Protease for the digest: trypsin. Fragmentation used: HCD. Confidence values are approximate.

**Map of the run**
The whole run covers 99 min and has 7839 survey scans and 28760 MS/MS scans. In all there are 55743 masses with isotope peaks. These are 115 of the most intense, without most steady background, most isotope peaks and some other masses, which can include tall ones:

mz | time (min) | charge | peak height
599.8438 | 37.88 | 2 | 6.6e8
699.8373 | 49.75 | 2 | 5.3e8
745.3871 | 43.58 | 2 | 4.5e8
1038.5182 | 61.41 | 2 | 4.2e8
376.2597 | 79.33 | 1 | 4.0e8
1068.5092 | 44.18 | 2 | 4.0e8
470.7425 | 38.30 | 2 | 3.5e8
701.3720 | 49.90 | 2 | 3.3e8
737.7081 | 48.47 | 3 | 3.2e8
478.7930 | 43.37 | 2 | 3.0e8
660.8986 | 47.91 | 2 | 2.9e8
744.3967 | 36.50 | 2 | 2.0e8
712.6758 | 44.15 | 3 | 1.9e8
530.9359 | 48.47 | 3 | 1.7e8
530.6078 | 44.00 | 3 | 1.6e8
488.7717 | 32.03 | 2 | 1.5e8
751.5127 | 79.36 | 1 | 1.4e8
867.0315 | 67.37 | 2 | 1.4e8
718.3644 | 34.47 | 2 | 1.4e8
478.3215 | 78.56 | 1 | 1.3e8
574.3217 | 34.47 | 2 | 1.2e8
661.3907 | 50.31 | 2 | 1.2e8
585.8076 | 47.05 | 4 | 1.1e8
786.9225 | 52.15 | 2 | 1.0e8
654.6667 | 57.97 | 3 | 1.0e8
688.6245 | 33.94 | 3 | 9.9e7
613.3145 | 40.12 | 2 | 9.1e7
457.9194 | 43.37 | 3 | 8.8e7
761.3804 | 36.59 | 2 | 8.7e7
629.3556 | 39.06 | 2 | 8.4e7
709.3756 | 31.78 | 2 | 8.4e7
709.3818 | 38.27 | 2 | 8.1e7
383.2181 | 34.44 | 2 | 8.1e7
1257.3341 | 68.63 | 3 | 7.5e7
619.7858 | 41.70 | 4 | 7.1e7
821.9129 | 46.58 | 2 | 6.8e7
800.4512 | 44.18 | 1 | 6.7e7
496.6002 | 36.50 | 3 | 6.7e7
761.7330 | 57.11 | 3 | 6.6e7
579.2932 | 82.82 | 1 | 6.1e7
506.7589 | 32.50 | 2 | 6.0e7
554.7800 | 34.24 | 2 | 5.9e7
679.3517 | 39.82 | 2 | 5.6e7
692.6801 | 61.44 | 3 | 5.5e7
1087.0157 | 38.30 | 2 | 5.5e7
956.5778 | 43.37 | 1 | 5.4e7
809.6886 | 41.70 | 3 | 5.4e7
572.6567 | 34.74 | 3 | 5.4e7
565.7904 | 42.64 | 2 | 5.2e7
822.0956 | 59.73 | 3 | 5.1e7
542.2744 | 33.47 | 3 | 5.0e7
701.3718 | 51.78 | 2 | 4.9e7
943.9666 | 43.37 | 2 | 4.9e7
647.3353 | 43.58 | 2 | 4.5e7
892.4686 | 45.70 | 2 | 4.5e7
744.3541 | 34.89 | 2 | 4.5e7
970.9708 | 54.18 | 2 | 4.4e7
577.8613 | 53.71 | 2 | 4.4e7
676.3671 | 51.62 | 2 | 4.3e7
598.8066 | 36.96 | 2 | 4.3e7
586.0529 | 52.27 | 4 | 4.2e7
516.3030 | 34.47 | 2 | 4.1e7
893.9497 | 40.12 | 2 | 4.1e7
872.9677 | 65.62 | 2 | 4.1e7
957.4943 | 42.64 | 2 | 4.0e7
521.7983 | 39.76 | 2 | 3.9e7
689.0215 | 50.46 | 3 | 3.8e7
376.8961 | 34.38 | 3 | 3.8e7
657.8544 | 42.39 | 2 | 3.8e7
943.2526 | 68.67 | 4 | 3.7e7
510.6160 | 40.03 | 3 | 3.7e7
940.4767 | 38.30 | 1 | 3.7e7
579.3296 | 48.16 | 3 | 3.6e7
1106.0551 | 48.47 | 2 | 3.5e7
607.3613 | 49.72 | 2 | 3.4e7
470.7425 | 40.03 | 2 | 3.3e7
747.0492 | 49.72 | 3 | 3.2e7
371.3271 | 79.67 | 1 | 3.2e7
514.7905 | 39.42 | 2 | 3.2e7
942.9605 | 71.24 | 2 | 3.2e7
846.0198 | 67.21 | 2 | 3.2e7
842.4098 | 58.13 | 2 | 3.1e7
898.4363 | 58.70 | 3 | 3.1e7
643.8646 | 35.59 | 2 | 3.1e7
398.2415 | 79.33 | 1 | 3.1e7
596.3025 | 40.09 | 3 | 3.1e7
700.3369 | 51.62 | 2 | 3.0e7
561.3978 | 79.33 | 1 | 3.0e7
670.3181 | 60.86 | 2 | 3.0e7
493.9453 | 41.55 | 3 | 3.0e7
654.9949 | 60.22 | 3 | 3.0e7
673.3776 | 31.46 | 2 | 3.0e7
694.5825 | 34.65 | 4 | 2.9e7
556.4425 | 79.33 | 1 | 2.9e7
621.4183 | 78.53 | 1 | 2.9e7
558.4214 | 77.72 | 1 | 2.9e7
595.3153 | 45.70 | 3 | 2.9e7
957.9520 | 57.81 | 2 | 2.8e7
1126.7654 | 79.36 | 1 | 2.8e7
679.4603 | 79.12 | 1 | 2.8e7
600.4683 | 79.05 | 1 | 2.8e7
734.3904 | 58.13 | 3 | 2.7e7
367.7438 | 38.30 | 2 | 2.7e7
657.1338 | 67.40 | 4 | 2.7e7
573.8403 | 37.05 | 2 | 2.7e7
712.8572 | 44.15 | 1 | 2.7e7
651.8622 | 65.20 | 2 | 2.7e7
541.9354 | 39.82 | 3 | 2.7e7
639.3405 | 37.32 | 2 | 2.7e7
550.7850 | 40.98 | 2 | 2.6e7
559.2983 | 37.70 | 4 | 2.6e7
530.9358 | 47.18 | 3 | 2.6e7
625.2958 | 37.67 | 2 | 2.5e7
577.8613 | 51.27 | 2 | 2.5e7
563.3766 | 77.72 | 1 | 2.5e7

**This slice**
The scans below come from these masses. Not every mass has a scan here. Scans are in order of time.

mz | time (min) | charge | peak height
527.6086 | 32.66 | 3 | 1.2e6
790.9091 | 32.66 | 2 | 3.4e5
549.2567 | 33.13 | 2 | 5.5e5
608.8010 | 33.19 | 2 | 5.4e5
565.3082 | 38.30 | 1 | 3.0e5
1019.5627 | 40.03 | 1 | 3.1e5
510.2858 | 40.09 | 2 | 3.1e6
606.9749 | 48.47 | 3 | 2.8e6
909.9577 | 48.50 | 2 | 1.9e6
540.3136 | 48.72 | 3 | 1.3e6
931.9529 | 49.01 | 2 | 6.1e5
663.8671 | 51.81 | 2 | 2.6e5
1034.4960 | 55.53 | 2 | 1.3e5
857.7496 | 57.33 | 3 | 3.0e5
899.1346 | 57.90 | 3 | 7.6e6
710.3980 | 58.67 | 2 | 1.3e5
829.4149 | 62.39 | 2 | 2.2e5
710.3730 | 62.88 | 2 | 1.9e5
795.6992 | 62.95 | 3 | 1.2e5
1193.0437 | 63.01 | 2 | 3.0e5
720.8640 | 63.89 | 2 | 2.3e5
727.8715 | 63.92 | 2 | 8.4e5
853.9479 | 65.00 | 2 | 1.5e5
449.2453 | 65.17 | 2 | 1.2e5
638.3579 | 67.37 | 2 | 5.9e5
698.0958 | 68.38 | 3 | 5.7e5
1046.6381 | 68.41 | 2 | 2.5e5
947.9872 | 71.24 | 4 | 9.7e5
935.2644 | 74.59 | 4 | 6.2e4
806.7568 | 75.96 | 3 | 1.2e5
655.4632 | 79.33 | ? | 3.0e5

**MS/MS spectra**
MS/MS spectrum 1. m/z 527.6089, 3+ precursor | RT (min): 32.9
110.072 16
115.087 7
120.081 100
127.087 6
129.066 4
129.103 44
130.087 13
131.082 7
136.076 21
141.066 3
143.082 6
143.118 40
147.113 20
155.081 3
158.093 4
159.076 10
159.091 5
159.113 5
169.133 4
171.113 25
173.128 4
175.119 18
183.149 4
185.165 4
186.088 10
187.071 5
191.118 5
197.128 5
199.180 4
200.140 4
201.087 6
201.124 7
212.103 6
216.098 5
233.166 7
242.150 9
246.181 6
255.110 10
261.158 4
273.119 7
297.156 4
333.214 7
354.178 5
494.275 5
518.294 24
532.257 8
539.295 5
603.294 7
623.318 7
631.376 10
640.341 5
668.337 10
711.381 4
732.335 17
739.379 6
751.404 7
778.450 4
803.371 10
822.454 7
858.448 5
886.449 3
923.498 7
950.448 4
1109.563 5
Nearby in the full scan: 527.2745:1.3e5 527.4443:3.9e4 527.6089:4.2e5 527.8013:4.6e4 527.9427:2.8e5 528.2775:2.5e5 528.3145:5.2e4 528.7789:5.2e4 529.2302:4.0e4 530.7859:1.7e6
Likeliest peptide: M[Oxidation]REVAEAFLGQSVK
Match confidence: 0.99
Lower-ranked matches: nothing close
Fragment ions:
147.113: y1
246.181: y2
333.214: y3
518.294: y5
631.376: y6
778.450: y7
532.257: b4
603.294: b5
732.335: b6
803.371: b7
950.448: b8
129.103: y1-H2O
130.087: y1-NH3
539.295: b5-CH4SO
668.337: b6-CH4SO
739.379: b7-CH4SO
886.449: b8-CH4SO
255.110: GQS-H2O internal
273.119: GQS internal
120.081: Imm-F

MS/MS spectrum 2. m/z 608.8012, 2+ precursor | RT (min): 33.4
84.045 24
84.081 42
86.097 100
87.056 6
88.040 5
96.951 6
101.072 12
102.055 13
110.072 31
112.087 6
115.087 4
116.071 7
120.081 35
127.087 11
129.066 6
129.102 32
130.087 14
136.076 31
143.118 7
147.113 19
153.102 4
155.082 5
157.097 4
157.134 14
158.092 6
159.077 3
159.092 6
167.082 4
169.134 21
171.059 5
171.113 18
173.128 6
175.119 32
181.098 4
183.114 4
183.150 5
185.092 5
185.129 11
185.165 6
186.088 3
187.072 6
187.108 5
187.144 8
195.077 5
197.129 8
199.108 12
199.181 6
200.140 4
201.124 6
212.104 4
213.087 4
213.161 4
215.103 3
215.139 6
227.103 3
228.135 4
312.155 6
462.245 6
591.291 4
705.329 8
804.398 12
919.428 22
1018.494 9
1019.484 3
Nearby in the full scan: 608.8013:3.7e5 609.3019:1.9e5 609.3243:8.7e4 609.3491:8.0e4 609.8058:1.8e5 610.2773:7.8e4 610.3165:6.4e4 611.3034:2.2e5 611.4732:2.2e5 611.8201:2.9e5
Likeliest peptide: TPVDVNEWTR
Match confidence: 0.99
Lower-ranked matches: nothing close
Fragment ions:
175.119: y1
462.245: y3
591.291: y4
705.329: y5
804.398: y6
919.428: y7
1018.494: y8
199.108: b2
158.092: y1-NH3
181.098: b2-H2O
171.113: a2
84.045: Imm-E-H2O
87.056: Imm-N
88.040: Imm-D
102.055: Imm-E
112.087: Imm-R-NH3
159.092: Imm-W

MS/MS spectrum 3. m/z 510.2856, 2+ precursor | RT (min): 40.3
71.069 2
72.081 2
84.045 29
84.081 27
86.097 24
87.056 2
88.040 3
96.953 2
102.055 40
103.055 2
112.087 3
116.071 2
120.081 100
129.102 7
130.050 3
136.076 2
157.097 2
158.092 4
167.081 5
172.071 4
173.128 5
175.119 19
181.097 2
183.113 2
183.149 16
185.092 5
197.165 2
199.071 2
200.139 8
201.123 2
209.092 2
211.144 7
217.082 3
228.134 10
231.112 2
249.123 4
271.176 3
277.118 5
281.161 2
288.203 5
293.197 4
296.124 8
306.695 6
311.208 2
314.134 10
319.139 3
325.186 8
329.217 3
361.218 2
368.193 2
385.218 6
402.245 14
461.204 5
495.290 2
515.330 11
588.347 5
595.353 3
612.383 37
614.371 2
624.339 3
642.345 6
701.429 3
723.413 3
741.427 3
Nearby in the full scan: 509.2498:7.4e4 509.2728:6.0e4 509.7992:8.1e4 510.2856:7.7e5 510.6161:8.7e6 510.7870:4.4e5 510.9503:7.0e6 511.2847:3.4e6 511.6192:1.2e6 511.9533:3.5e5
Likeliest peptide: NGFINLVSR
Match confidence: 0.98
Lower-ranked matches: nothing close
Fragment ions:
175.119: y1
361.218: y3
588.347: y5
701.429: y6
172.071: b2
319.139: b3
158.092: y1-NH3
87.056: a1
72.081: Imm-V
86.097: Imm-L/I
112.087: Imm-R-NH3
120.081: Imm-F
Another precursor seems to contribute: KSLPSEFEPINLR (3+, m/z 510.62): y2 288.203, b3 329.217, y3 402.245, y4 515.330, y5 612.383, b6 642.345, y6 741.427

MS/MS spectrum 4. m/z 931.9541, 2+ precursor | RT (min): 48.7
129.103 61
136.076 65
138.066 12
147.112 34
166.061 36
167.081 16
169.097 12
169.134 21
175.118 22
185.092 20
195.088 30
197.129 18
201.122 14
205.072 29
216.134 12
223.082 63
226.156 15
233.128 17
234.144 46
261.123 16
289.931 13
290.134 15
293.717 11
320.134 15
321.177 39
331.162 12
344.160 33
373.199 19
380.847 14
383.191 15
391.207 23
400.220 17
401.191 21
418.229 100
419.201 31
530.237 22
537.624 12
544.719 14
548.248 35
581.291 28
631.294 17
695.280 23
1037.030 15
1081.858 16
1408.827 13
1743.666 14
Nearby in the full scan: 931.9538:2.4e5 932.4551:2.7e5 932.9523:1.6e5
Likeliest peptide: [Formyl]-HGPVEM[Oxidation]PYTLLYPSSK
Match confidence: 0.90
Lower-ranked matches: nothing close
Fragment ions:
147.112: y1
234.144: y2
321.177: y3
418.229: y4
581.291: y5
166.061: b1
223.082: b2
320.134: b3
419.201: b4
548.248: b5
695.280: b6
129.103: y1-H2O
216.134: y2-H2O
400.220: y4-H2O
205.072: b2-H2O
401.191: b4-H2O
530.237: b5-H2O
138.066: a1
195.088: a2
391.207: a4
167.081: PS-H2O internal
169.134: PV-CO internal
185.092: PS internal
197.129: PV internal
233.128: PY-CO internal
261.123: PY internal
383.191: GPVE internal
136.076: Imm-Y

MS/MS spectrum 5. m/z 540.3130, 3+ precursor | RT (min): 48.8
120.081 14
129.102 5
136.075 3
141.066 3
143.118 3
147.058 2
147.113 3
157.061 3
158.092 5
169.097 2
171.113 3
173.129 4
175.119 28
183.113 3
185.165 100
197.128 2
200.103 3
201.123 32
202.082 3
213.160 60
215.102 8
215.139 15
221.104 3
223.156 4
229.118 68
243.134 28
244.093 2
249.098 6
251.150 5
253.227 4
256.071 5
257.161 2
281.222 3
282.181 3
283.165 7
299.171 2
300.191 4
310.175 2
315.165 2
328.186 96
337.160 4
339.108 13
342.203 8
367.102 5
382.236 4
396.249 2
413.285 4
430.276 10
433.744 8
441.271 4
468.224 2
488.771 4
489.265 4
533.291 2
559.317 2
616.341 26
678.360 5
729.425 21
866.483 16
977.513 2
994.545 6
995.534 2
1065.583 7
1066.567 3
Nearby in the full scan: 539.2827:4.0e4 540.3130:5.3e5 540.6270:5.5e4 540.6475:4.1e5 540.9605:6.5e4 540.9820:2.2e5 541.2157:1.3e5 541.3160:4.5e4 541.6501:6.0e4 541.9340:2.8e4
Likeliest peptide: LVLEVAQHLGEGVVR
Match confidence: 0.99
Lower-ranked matches: nothing close
Fragment ions:
175.119: y1
430.276: y4
559.317: y5
616.341: y6
729.425: y7
866.483: y8
433.744: y8^2+
994.545: y9
1065.583: y10
533.291: y10^2+
213.160: b2
158.092: y1-NH3
257.161: y2-NH3
977.513: y9-NH3
488.771: y9-H2O^2+
489.265: y9-NH3^2+
185.165: a2
143.118: VA-CO internal
171.113: VA internal
200.103: AQ internal
201.123: EV-CO internal
215.139: LE-CO internal
223.156: HL-CO internal
229.118: EV internal
243.134: LE internal
244.093: GEG internal
251.150: HL internal
299.171: VAQ internal
337.160: AQH internal
342.203: VLE internal
441.271: VLEV internal

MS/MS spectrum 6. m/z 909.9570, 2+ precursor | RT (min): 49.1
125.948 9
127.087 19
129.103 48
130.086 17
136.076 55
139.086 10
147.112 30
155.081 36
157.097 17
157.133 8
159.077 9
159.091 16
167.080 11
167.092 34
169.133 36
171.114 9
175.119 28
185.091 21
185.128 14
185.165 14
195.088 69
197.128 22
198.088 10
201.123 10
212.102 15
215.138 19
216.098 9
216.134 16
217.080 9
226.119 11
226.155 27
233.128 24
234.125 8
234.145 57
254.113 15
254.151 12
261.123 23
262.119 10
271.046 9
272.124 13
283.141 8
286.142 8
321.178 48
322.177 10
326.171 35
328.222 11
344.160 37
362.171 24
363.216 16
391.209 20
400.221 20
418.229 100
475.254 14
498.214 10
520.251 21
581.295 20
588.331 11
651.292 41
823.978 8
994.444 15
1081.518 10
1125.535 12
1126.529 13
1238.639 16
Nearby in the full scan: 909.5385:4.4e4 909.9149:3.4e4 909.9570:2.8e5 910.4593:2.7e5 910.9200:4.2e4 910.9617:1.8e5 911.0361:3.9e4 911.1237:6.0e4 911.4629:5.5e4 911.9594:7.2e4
Against scan 4, this peptide measures about 43.99 Da lighter. The peaks in common include scan 4's y1, y2, y3, y4 and y5. Moved by the same mass: that scan's b6 to 651.292.
Likeliest peptide: HGPVEMPYTLLYPSSK
Match confidence: 0.99
Lower-ranked matches: nothing close
Fragment ions:
147.112: y1
234.145: y2
321.178: y3
418.229: y4
581.295: y5
195.088: b2
391.209: b4
520.251: b5
651.292: b6
1125.535: b10
129.103: y1-H2O
130.086: y1-NH3
216.134: y2-H2O
400.221: y4-H2O
994.444: b9-H2O
167.092: a2
363.216: a4
127.087: GP-CO internal
155.081: GP internal
157.097: PS-CO internal
167.080: PS-H2O internal
169.133: PV-CO internal
185.091: PS internal
197.128: PV internal
215.138: TL internal
233.128: PY-CO internal
254.113: PSS-H2O internal
254.151: GPV internal
261.123: PY internal
272.124: PSS internal
326.171: PVE internal
328.222: TLL internal
344.160: PYT-H2O internal
362.171: PYT internal
475.254: PYTL internal
136.076: Imm-Y
1126.529: b10 13C

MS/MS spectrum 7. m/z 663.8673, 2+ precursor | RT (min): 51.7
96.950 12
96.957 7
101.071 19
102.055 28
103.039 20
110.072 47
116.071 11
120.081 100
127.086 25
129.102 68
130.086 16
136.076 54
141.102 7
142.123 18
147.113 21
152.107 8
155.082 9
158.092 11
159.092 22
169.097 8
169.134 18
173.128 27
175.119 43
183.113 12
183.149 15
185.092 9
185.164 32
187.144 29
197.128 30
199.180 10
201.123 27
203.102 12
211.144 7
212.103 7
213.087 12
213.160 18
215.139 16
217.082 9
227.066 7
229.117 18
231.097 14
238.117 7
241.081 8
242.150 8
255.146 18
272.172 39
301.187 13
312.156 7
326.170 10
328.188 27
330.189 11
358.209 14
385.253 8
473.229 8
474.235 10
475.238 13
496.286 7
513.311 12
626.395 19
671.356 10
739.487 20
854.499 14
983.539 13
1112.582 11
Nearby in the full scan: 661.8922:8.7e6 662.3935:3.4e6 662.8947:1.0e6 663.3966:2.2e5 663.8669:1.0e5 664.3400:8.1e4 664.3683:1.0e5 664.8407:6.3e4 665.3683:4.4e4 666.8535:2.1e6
Likeliest peptide: LTEEDLLQIPR
Match confidence: 0.50
Lower-ranked matches: ITEEDLLQIPR (prob. 0.50)
Fragment ions for the first candidate:
175.119: y1
272.172: y2
385.253: y3
513.311: y4
626.395: y5
739.487: y6
854.499: y7
983.539: y8
1112.582: y9
215.139: b2
473.229: b4
158.092: y1-NH3
255.146: y2-NH3
496.286: y4-NH3
197.128: b2-H2O
326.170: b3-H2O
187.144: a2
101.071: Imm-Q
102.055: Imm-E

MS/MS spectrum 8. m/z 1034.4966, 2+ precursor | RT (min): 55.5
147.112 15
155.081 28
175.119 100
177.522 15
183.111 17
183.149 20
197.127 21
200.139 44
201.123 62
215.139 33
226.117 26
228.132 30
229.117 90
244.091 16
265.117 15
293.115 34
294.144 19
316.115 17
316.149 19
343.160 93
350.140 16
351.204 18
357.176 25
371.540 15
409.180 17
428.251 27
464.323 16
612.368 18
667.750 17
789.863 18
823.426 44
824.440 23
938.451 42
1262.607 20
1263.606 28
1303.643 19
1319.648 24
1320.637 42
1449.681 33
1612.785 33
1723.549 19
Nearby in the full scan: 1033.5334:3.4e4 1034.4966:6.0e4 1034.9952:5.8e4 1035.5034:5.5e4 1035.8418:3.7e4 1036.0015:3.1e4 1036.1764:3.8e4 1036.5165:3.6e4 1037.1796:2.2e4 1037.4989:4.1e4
Likeliest peptide: VENLYEGPLDDQ[Deamidated]YATAIR
Match confidence: 0.80
Lower-ranked matches: nothing close
Fragment ions:
175.119: y1
823.426: y7
938.451: y8
1263.606: y11
1320.637: y12
1449.681: y13
229.117: b2
343.160: b3
201.123: a2
155.081: GP internal
200.139: NL-CO internal
228.132: NL internal
244.091: EN internal
357.176: ENL internal

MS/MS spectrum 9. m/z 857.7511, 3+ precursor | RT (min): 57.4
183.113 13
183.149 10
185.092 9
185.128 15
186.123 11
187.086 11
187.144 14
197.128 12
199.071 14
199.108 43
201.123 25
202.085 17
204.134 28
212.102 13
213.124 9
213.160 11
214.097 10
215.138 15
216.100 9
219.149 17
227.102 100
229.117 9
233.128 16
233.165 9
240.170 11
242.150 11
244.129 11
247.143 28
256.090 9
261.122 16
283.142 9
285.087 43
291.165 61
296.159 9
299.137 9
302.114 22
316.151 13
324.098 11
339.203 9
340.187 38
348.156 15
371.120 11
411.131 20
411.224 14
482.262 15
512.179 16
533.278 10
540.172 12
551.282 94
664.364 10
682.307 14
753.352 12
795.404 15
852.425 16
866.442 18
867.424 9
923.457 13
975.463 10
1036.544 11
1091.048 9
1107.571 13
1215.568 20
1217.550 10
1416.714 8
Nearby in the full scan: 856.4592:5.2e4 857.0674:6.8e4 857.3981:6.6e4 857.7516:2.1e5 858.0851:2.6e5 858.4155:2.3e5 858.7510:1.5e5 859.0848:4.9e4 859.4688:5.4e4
Likeliest peptide: WDGSEPELAAVATGSHIDAIPYSGK
Match confidence: 0.90
Lower-ranked matches: nothing close
Fragment ions:
204.134: y2
291.165: y3
551.282: y5
664.364: y6
482.262: y9^2+
1416.714: y14
302.114: b2
186.123: y2-H2O
242.150: AAV internal
340.187: PEL internal
348.156: PYS internal
411.224: PELA internal

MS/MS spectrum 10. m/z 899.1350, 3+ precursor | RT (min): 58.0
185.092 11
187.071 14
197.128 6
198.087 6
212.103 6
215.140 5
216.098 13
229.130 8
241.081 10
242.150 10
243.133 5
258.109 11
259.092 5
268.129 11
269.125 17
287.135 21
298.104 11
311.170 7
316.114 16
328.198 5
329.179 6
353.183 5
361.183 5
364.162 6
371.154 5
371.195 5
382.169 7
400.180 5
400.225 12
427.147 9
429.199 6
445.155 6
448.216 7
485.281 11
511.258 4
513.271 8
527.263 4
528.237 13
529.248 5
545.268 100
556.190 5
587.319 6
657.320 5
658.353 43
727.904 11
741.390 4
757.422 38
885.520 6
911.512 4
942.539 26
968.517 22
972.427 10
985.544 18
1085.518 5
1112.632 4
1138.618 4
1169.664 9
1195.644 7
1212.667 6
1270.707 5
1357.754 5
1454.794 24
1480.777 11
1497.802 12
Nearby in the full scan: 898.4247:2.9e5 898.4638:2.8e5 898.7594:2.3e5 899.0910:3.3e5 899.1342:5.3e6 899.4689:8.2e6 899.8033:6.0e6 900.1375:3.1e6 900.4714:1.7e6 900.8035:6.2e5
Likeliest peptide: unknown

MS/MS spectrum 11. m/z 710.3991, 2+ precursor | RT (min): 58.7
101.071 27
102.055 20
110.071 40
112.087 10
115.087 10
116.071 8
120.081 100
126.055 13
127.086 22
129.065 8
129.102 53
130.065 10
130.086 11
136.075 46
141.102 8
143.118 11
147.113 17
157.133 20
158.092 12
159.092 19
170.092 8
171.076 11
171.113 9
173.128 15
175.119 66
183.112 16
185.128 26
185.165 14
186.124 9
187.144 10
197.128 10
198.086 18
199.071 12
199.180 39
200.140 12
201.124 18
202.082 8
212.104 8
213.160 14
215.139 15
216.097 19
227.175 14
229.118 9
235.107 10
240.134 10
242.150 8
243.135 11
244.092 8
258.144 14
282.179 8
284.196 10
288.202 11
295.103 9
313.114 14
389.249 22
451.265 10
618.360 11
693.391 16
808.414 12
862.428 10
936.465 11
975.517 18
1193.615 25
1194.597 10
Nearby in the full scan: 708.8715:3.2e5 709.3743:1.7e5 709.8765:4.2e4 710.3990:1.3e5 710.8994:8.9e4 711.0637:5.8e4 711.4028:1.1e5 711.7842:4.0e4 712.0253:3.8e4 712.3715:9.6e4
Likeliest peptide: ILSGLQDIEYLR
Match confidence: 0.99
Lower-ranked matches: nothing close
Fragment ions:
175.119: y1
288.202: y2
451.265: y3
693.391: y5
808.414: y6
1193.615: y10
227.175: b2
158.092: y1-NH3
199.180: a2
240.134: LSG-H2O internal
258.144: LSG internal
101.071: Imm-Q
102.055: Imm-E
112.087: Imm-R-NH3
136.075: Imm-Y

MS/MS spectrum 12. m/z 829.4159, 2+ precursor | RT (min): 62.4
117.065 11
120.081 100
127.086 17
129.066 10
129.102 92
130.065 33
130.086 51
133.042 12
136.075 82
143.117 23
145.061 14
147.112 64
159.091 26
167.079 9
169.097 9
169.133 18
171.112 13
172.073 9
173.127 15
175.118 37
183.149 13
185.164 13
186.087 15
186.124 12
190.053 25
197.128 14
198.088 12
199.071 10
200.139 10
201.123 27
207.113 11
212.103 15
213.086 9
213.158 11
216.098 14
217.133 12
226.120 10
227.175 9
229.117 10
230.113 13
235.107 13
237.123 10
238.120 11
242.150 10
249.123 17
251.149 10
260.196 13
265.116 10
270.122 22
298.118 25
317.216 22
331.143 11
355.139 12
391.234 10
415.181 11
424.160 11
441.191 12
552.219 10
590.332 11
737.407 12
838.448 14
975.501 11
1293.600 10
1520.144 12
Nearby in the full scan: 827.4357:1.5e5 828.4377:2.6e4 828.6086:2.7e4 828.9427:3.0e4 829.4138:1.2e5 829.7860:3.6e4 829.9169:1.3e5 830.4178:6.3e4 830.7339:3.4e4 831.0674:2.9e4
Likeliest peptide: [Gln->pyro-Glu]-QWGSQLHTFC[Carbamidomethyl]IGLK
Match confidence: 0.90
Lower-ranked matches: nothing close
Fragment ions:
147.112: y1
260.196: y2
317.216: y3
590.332: y5
737.407: y6
838.448: y7
975.501: y8
298.118: b2
355.139: b3
129.102: y1-H2O
130.086: y1-NH3
424.160: b4-H2O
552.219: b5-H2O
270.122: a2
331.143: C[Carbamidomethyl]IG internal
120.081: Imm-F
133.042: Imm-C(cam)
159.091: Imm-W

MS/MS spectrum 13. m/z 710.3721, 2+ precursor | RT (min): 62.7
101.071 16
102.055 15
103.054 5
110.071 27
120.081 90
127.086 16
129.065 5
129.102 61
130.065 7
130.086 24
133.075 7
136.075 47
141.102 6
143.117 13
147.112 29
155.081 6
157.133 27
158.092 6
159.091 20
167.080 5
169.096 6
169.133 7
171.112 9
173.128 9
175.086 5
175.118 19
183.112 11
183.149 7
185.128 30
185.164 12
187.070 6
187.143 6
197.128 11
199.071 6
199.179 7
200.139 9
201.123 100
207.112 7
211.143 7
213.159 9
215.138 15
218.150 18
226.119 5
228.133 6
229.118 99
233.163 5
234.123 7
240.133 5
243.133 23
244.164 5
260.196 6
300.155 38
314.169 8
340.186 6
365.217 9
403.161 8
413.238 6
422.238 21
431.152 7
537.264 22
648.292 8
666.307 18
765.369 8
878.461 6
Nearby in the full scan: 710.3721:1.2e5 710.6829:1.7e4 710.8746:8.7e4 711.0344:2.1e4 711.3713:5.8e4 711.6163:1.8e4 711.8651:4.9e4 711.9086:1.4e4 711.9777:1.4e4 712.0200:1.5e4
Likeliest peptide: DLALELVEN[Deamidated]GFAK
Match confidence: 0.99
Lower-ranked matches: nothing close
Fragment ions:
147.112: y1
218.150: y2
365.217: y3
422.238: y4
537.264: y5
666.307: y6
765.369: y7
878.461: y8
229.118: b2
300.155: b3
413.238: b4
129.102: y1-H2O
130.086: y1-NH3
200.139: y2-H2O
648.292: y6-H2O
201.123: a2
157.133: LA-CO internal
185.128: LA internal
185.164: LV-CO internal
213.159: LV internal
215.138: LE-CO internal
243.133: LE internal
314.169: ALE internal
102.055: Imm-E
120.081: Imm-F

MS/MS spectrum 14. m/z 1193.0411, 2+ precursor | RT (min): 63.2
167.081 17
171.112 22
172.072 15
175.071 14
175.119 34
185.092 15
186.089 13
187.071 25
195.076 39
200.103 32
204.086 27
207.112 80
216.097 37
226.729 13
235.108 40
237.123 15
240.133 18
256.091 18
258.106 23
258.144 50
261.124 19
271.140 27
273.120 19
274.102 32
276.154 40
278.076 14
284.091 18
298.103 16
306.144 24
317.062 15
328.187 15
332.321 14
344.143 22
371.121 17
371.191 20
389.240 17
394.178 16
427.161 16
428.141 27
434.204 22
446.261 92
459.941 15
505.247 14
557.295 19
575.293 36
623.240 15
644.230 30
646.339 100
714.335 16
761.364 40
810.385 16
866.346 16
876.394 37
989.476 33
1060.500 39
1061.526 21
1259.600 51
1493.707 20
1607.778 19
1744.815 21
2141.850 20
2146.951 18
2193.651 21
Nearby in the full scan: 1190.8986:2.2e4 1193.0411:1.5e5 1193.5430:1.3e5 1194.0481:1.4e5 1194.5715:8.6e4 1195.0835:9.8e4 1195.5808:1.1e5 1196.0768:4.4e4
Likeliest peptide: SFGNTGDVNAYAQAIDDAEGLEK
Match confidence: 0.99
Lower-ranked matches: nothing close
Fragment ions:
276.154: y2
389.240: y3
446.261: y4
575.293: y5
646.339: y6
761.364: y7
876.394: y8
989.476: y9
1060.500: y10
1259.600: y12
1493.707: y14
1607.778: y15
235.108: b2
258.144: y2-H2O
557.295: y5-H2O
207.112: a2
171.112: GL internal
172.072: GN internal
186.089: NA internal
187.071: DA internal
200.103: AQ internal
216.097: NT internal
256.091: TGD-H2O internal
258.106: AEG internal
271.140: AQA internal
273.120: GNT internal
274.102: TGD internal
306.144: AYA internal
344.143: IDD internal
371.191: AEGL internal
434.204: AYAQ internal

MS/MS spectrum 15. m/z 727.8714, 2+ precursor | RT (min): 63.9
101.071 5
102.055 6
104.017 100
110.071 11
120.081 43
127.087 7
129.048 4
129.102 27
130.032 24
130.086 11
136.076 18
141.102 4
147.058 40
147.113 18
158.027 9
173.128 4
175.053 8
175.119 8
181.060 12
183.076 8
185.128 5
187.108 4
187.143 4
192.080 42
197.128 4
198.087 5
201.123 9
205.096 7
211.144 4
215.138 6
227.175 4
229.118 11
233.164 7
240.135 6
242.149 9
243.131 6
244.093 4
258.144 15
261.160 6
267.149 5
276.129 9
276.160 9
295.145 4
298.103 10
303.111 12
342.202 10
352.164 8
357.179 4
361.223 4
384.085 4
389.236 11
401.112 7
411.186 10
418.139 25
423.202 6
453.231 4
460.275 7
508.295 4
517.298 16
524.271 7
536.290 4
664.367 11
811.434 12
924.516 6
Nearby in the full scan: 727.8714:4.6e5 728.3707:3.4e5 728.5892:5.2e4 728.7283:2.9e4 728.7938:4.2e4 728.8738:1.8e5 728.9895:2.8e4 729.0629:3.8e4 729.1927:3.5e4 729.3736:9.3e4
Likeliest peptide: C[Propionamide]QDLLFFGALEK
Match confidence: 0.75
Lower-ranked matches: nothing close
Fragment ions:
147.113: y1
389.236: y3
460.275: y4
517.298: y5
664.367: y6
811.434: y7
924.516: y8
303.111: b2
418.139: b3
129.102: y1-H2O
130.086: y1-NH3
258.144: y2-H2O
401.112: b3-NH3
147.058: a1
242.149: GAL internal
342.202: DLL internal
352.164: FFG internal
357.179: QDL internal
423.202: FFGA internal
101.071: Imm-Q
102.055: Imm-E
120.081: Imm-F

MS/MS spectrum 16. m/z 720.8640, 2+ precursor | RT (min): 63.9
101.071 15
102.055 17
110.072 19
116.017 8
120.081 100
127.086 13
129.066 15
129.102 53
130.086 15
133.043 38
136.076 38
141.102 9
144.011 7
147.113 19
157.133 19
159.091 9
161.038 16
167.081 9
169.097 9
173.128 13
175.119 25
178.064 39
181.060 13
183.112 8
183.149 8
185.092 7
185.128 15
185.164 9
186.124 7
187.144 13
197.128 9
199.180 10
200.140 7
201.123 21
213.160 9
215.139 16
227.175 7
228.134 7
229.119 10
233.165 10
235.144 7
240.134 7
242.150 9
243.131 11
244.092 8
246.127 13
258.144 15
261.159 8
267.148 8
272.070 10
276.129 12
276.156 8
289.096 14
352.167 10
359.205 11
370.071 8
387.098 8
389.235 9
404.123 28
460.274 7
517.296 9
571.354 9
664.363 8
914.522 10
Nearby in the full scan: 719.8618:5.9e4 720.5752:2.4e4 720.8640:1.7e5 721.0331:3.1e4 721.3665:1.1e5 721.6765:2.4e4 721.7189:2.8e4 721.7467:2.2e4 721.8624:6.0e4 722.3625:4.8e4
Likeliest peptide: C[Carbamidomethyl]QDLLFFGALEK
Match confidence: 0.99
Lower-ranked matches: nothing close
Fragment ions:
147.113: y1
276.156: y2
389.235: y3
460.274: y4
517.296: y5
664.363: y6
289.096: b2
404.123: b3
129.102: y1-H2O
130.086: y1-NH3
258.144: y2-H2O
272.070: b2-NH3
387.098: b3-NH3
133.043: a1
242.150: GAL internal
352.167: FFG internal
101.071: Imm-Q
102.055: Imm-E
120.081: Imm-F

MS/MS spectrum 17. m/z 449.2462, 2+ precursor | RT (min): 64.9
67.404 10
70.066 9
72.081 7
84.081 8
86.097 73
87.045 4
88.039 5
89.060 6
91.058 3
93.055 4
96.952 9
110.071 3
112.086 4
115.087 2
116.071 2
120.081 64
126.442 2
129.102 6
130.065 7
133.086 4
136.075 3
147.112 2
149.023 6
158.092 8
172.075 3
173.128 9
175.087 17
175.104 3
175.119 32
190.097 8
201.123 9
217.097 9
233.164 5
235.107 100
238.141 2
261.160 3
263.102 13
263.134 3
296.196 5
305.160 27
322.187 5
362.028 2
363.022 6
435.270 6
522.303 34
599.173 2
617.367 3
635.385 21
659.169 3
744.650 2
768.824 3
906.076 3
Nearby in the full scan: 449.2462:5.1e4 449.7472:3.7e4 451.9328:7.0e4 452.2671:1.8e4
Likeliest peptide: DFLSIFR
Match confidence: 0.99
Lower-ranked matches: nothing close
Fragment ions:
175.119: y1
322.187: y2
435.270: y3
522.303: y4
635.385: y5
263.102: b2
158.092: y1-NH3
305.160: y2-NH3
88.039: a1
235.107: a2
173.128: LS-CO internal
201.123: LS internal
233.164: FL-CO internal
261.160: FL internal
86.097: Imm-L/I
112.086: Imm-R-NH3
120.081: Imm-F

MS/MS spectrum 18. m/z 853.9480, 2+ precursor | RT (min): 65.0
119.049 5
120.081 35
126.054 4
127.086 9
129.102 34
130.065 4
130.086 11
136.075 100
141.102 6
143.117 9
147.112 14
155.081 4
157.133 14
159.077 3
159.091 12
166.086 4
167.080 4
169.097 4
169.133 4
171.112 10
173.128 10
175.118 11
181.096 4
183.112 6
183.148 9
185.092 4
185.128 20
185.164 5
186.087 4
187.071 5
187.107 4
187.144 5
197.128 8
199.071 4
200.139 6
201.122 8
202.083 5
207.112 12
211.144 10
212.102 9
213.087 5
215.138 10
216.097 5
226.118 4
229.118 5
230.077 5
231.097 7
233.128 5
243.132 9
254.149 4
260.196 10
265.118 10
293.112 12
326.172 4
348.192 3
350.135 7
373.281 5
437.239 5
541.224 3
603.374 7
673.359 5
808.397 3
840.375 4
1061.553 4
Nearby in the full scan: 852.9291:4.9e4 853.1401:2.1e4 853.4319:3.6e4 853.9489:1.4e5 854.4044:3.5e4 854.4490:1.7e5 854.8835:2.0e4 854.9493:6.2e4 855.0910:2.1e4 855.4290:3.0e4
Likeliest peptide: LAYEGLENDVTEILK
Match confidence: 0.90
Lower-ranked matches: nothing close
Fragment ions:
147.112: y1
260.196: y2
373.281: y3
603.374: y5
185.128: b2
348.192: b3
129.102: y1-H2O
130.086: y1-NH3
157.133: a2
350.135: YEG internal
136.075: Imm-Y

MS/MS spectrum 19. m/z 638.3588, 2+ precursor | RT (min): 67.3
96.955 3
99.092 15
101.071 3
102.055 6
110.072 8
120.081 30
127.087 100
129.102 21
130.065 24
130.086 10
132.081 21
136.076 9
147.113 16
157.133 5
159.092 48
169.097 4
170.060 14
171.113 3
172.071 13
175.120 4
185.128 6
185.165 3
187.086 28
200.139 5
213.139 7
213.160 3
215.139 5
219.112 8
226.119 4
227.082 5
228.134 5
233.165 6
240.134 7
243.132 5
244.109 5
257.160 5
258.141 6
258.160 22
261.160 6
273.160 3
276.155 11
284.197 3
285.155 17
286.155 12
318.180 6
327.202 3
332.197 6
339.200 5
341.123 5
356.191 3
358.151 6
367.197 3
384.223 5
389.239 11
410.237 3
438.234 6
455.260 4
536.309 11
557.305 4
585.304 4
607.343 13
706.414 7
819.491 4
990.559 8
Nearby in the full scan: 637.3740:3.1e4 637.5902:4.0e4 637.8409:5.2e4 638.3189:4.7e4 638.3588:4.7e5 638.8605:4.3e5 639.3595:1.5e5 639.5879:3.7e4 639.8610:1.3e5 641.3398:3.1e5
Likeliest peptide: VWGNLVAFLEK
Match confidence: 0.99
Lower-ranked matches: nothing close
Fragment ions:
147.113: y1
276.155: y2
389.239: y3
536.309: y4
607.343: y5
706.414: y6
819.491: y7
990.559: y9
286.155: b2
129.102: y1-H2O
130.086: y1-NH3
258.141: y2-H2O
258.160: a2
284.197: LVA internal
285.155: GNL internal
318.180: VAF internal
327.202: NLV internal
332.197: AFL internal
358.151: WGN internal
384.223: GNLV internal
102.055: Imm-E
120.081: Imm-F
159.092: Imm-W

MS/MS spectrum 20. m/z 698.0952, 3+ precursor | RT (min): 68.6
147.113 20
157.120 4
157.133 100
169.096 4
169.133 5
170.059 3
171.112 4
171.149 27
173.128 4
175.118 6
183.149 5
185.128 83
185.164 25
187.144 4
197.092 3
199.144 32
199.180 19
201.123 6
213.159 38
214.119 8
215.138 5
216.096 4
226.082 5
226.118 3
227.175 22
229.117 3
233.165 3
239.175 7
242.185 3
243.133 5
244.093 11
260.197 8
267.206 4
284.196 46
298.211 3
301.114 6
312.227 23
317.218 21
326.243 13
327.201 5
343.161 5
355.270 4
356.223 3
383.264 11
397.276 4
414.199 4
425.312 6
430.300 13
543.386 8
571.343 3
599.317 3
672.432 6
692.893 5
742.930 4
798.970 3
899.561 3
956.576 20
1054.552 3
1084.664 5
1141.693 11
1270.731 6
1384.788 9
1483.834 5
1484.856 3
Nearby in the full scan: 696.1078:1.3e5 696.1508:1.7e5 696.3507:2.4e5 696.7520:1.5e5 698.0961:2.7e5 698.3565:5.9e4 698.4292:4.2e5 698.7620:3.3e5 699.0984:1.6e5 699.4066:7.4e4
Likeliest peptide: AIVVLLVNEGKGNLELLGLK
Match confidence: 0.99
Lower-ranked matches: nothing close
Fragment ions:
147.113: y1
260.197: y2
317.218: y3
430.300: y4
543.386: y5
672.432: y6
899.561: y8
956.576: y9
1084.664: y10
1141.693: y11
571.343: y11^2+
1270.731: y12
1384.788: y13
692.893: y13^2+
1483.834: y14
798.970: y15^2+
185.128: b2
284.196: b3
383.264: b4
242.185: y2-H2O
157.133: a2
355.270: a4
171.112: LG internal
171.149: VV-CO internal
185.164: IV-CO internal
199.144: VV internal
199.180: LL-CO internal
213.159: IV internal
214.119: VN internal
215.138: LE-CO internal
216.096: NE-CO internal
226.082: NE-H2O internal
227.175: LL internal
243.133: LE internal
244.093: NE internal
301.114: NEG internal
312.227: IVV internal
326.243: VLL internal
327.201: LVN internal
343.161: VNE internal
414.199: GNLE internal
425.312: IVVL internal

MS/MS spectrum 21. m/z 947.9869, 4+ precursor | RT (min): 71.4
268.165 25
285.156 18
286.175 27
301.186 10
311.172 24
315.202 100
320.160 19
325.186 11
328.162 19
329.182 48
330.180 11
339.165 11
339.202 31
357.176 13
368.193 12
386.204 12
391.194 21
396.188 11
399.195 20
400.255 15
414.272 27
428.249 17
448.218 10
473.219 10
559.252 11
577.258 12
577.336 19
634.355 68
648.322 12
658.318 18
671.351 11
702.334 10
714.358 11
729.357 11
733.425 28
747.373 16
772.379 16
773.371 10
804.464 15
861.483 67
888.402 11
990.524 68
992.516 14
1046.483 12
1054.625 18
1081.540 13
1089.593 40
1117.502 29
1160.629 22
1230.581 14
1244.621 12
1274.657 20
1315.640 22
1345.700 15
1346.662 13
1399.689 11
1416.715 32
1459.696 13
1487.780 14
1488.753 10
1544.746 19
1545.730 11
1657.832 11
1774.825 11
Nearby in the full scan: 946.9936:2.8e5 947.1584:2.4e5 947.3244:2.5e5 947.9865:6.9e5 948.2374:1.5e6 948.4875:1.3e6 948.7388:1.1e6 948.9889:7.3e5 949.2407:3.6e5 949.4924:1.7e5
Likeliest peptide: unassigned

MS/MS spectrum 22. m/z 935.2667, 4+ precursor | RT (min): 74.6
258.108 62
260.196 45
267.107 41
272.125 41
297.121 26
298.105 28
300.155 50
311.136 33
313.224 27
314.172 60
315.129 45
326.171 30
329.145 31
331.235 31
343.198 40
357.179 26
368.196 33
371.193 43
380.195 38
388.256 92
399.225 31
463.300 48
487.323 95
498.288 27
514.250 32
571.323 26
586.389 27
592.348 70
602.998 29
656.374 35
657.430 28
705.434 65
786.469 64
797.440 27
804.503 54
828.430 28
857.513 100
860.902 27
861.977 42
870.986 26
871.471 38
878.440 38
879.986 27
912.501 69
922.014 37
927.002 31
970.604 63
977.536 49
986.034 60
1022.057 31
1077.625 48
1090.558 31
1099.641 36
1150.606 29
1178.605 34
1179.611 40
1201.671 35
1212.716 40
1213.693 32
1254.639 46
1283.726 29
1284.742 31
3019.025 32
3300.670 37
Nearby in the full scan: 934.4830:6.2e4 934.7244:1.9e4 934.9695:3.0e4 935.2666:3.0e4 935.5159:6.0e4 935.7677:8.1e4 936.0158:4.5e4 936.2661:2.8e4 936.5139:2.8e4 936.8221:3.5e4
Likeliest peptide: LVLHELVTATPHLGASTTEAQEGVAIEIAEAVVGALK
Match confidence: 0.99
Lower-ranked matches: nothing close
Fragment ions:
260.196: y2
331.235: y3
388.256: y4
487.323: y5
586.389: y6
657.430: y7
786.469: y8
857.513: y9
970.604: y10
1099.641: y11
1212.716: y12
463.300: b4
592.348: b5
705.434: b6
804.503: b7
1077.625: b10
656.374: b12^2+
870.986: b17^2+
986.034: b19^2+
1178.605: b23^2+
313.224: y3-H2O
861.977: b17-H2O^2+
912.501: b18-H2O^2+
1254.639: b25-H2O^2+
258.108: QE internal
267.107: HE internal
272.125: AEA internal
297.121: QEG-H2O internal
300.155: EAV internal
311.136: EAQ-H2O internal
314.172: AIE internal
315.129: QEG internal
329.145: EAQ internal
357.179: EGVA internal
371.193: TATP internal
380.195: LHE internal
399.225: EAVV internal

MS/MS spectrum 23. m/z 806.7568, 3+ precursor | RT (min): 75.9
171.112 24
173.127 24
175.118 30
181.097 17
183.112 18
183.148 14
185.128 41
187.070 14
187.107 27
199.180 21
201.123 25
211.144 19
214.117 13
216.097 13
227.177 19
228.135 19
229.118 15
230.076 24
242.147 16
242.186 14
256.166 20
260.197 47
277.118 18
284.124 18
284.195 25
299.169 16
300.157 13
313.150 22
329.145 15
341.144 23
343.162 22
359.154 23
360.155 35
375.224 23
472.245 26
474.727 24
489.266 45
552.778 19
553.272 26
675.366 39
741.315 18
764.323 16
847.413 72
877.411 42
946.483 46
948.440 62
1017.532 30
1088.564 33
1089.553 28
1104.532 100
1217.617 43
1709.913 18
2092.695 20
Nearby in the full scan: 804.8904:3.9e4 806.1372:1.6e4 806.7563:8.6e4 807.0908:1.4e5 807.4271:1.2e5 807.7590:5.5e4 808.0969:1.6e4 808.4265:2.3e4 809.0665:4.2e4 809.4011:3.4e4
Likeliest peptide: LPFDAGFEAVGIIAAVGDSVNDLK
Match confidence: 0.98
Lower-ranked matches: nothing close
Fragment ions:
260.197: y2
375.224: y3
489.266: y4
675.366: y6
847.413: y8
946.483: y9
1017.532: y10
1088.564: y11
211.144: b2
877.411: b8
948.440: b9
1104.532: b11
1217.617: b12
242.186: y2-H2O
472.245: y4-NH3
183.148: a2
171.112: AV internal
185.128: IA internal
187.070: DA internal
187.107: SV internal
199.180: II-CO internal
201.123: DL-CO internal
214.117: VN internal
227.177: II internal
228.135: AVG internal
229.118: DL internal
230.076: ND internal
242.147: AAV internal
256.166: IAA internal
277.118: FE internal
284.195: GII internal
299.169: AAVG internal
300.157: EAV internal
329.145: VND internal
343.162: NDL internal
359.154: VGDS internal
360.155: PFD internal

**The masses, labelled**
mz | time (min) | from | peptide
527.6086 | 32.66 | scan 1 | M[Oxidation]REVAEAFLGQSVK
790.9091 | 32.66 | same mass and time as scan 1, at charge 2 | M[Oxidation]REVAEAFLGQSVK
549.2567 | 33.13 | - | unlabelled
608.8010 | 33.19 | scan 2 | TPVDVNEWTR
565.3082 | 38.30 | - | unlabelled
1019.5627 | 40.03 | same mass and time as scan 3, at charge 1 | NGFINLVSR
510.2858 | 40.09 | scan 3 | NGFINLVSR
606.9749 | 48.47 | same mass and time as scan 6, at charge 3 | HGPVEMPYTLLYPSSK
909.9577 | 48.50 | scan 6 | HGPVEMPYTLLYPSSK
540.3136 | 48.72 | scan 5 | LVLEVAQHLGEGVVR
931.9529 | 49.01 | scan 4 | [Formyl]-HGPVEM[Oxidation]PYTLLYPSSK
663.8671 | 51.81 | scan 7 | LTEEDLLQIPR (I or L uncertain)
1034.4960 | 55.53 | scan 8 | VENLYEGPLDDQ[Deamidated]YATAIR (uncertain)
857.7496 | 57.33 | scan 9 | WDGSEPELAAVATGSHIDAIPYSGK
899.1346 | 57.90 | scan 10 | unlabelled
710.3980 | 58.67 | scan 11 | ILSGLQDIEYLR
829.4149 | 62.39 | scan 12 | [Gln->pyro-Glu]-QWGSQLHTFC[Carbamidomethyl]IGLK
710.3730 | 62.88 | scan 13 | DLALELVEN[Deamidated]GFAK
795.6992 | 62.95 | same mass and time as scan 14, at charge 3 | SFGNTGDVNAYAQAIDDAEGLEK
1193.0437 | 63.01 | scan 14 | SFGNTGDVNAYAQAIDDAEGLEK
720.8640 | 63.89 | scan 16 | C[Carbamidomethyl]QDLLFFGALEK
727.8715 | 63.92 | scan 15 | C[Propionamide]QDLLFFGALEK (uncertain)
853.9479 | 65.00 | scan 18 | LAYEGLENDVTEILK
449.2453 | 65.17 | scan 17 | DFLSIFR
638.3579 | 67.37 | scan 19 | VWGNLVAFLEK
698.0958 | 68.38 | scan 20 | AIVVLLVNEGKGNLELLGLK
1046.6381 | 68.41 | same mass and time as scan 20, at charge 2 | AIVVLLVNEGKGNLELLGLK
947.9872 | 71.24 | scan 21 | unlabelled
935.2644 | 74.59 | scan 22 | LVLHELVTATPHLGASTTEAQEGVAIEIAEAVVGALK
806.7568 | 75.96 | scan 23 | LPFDAGFEAVGIIAAVGDSVNDLK
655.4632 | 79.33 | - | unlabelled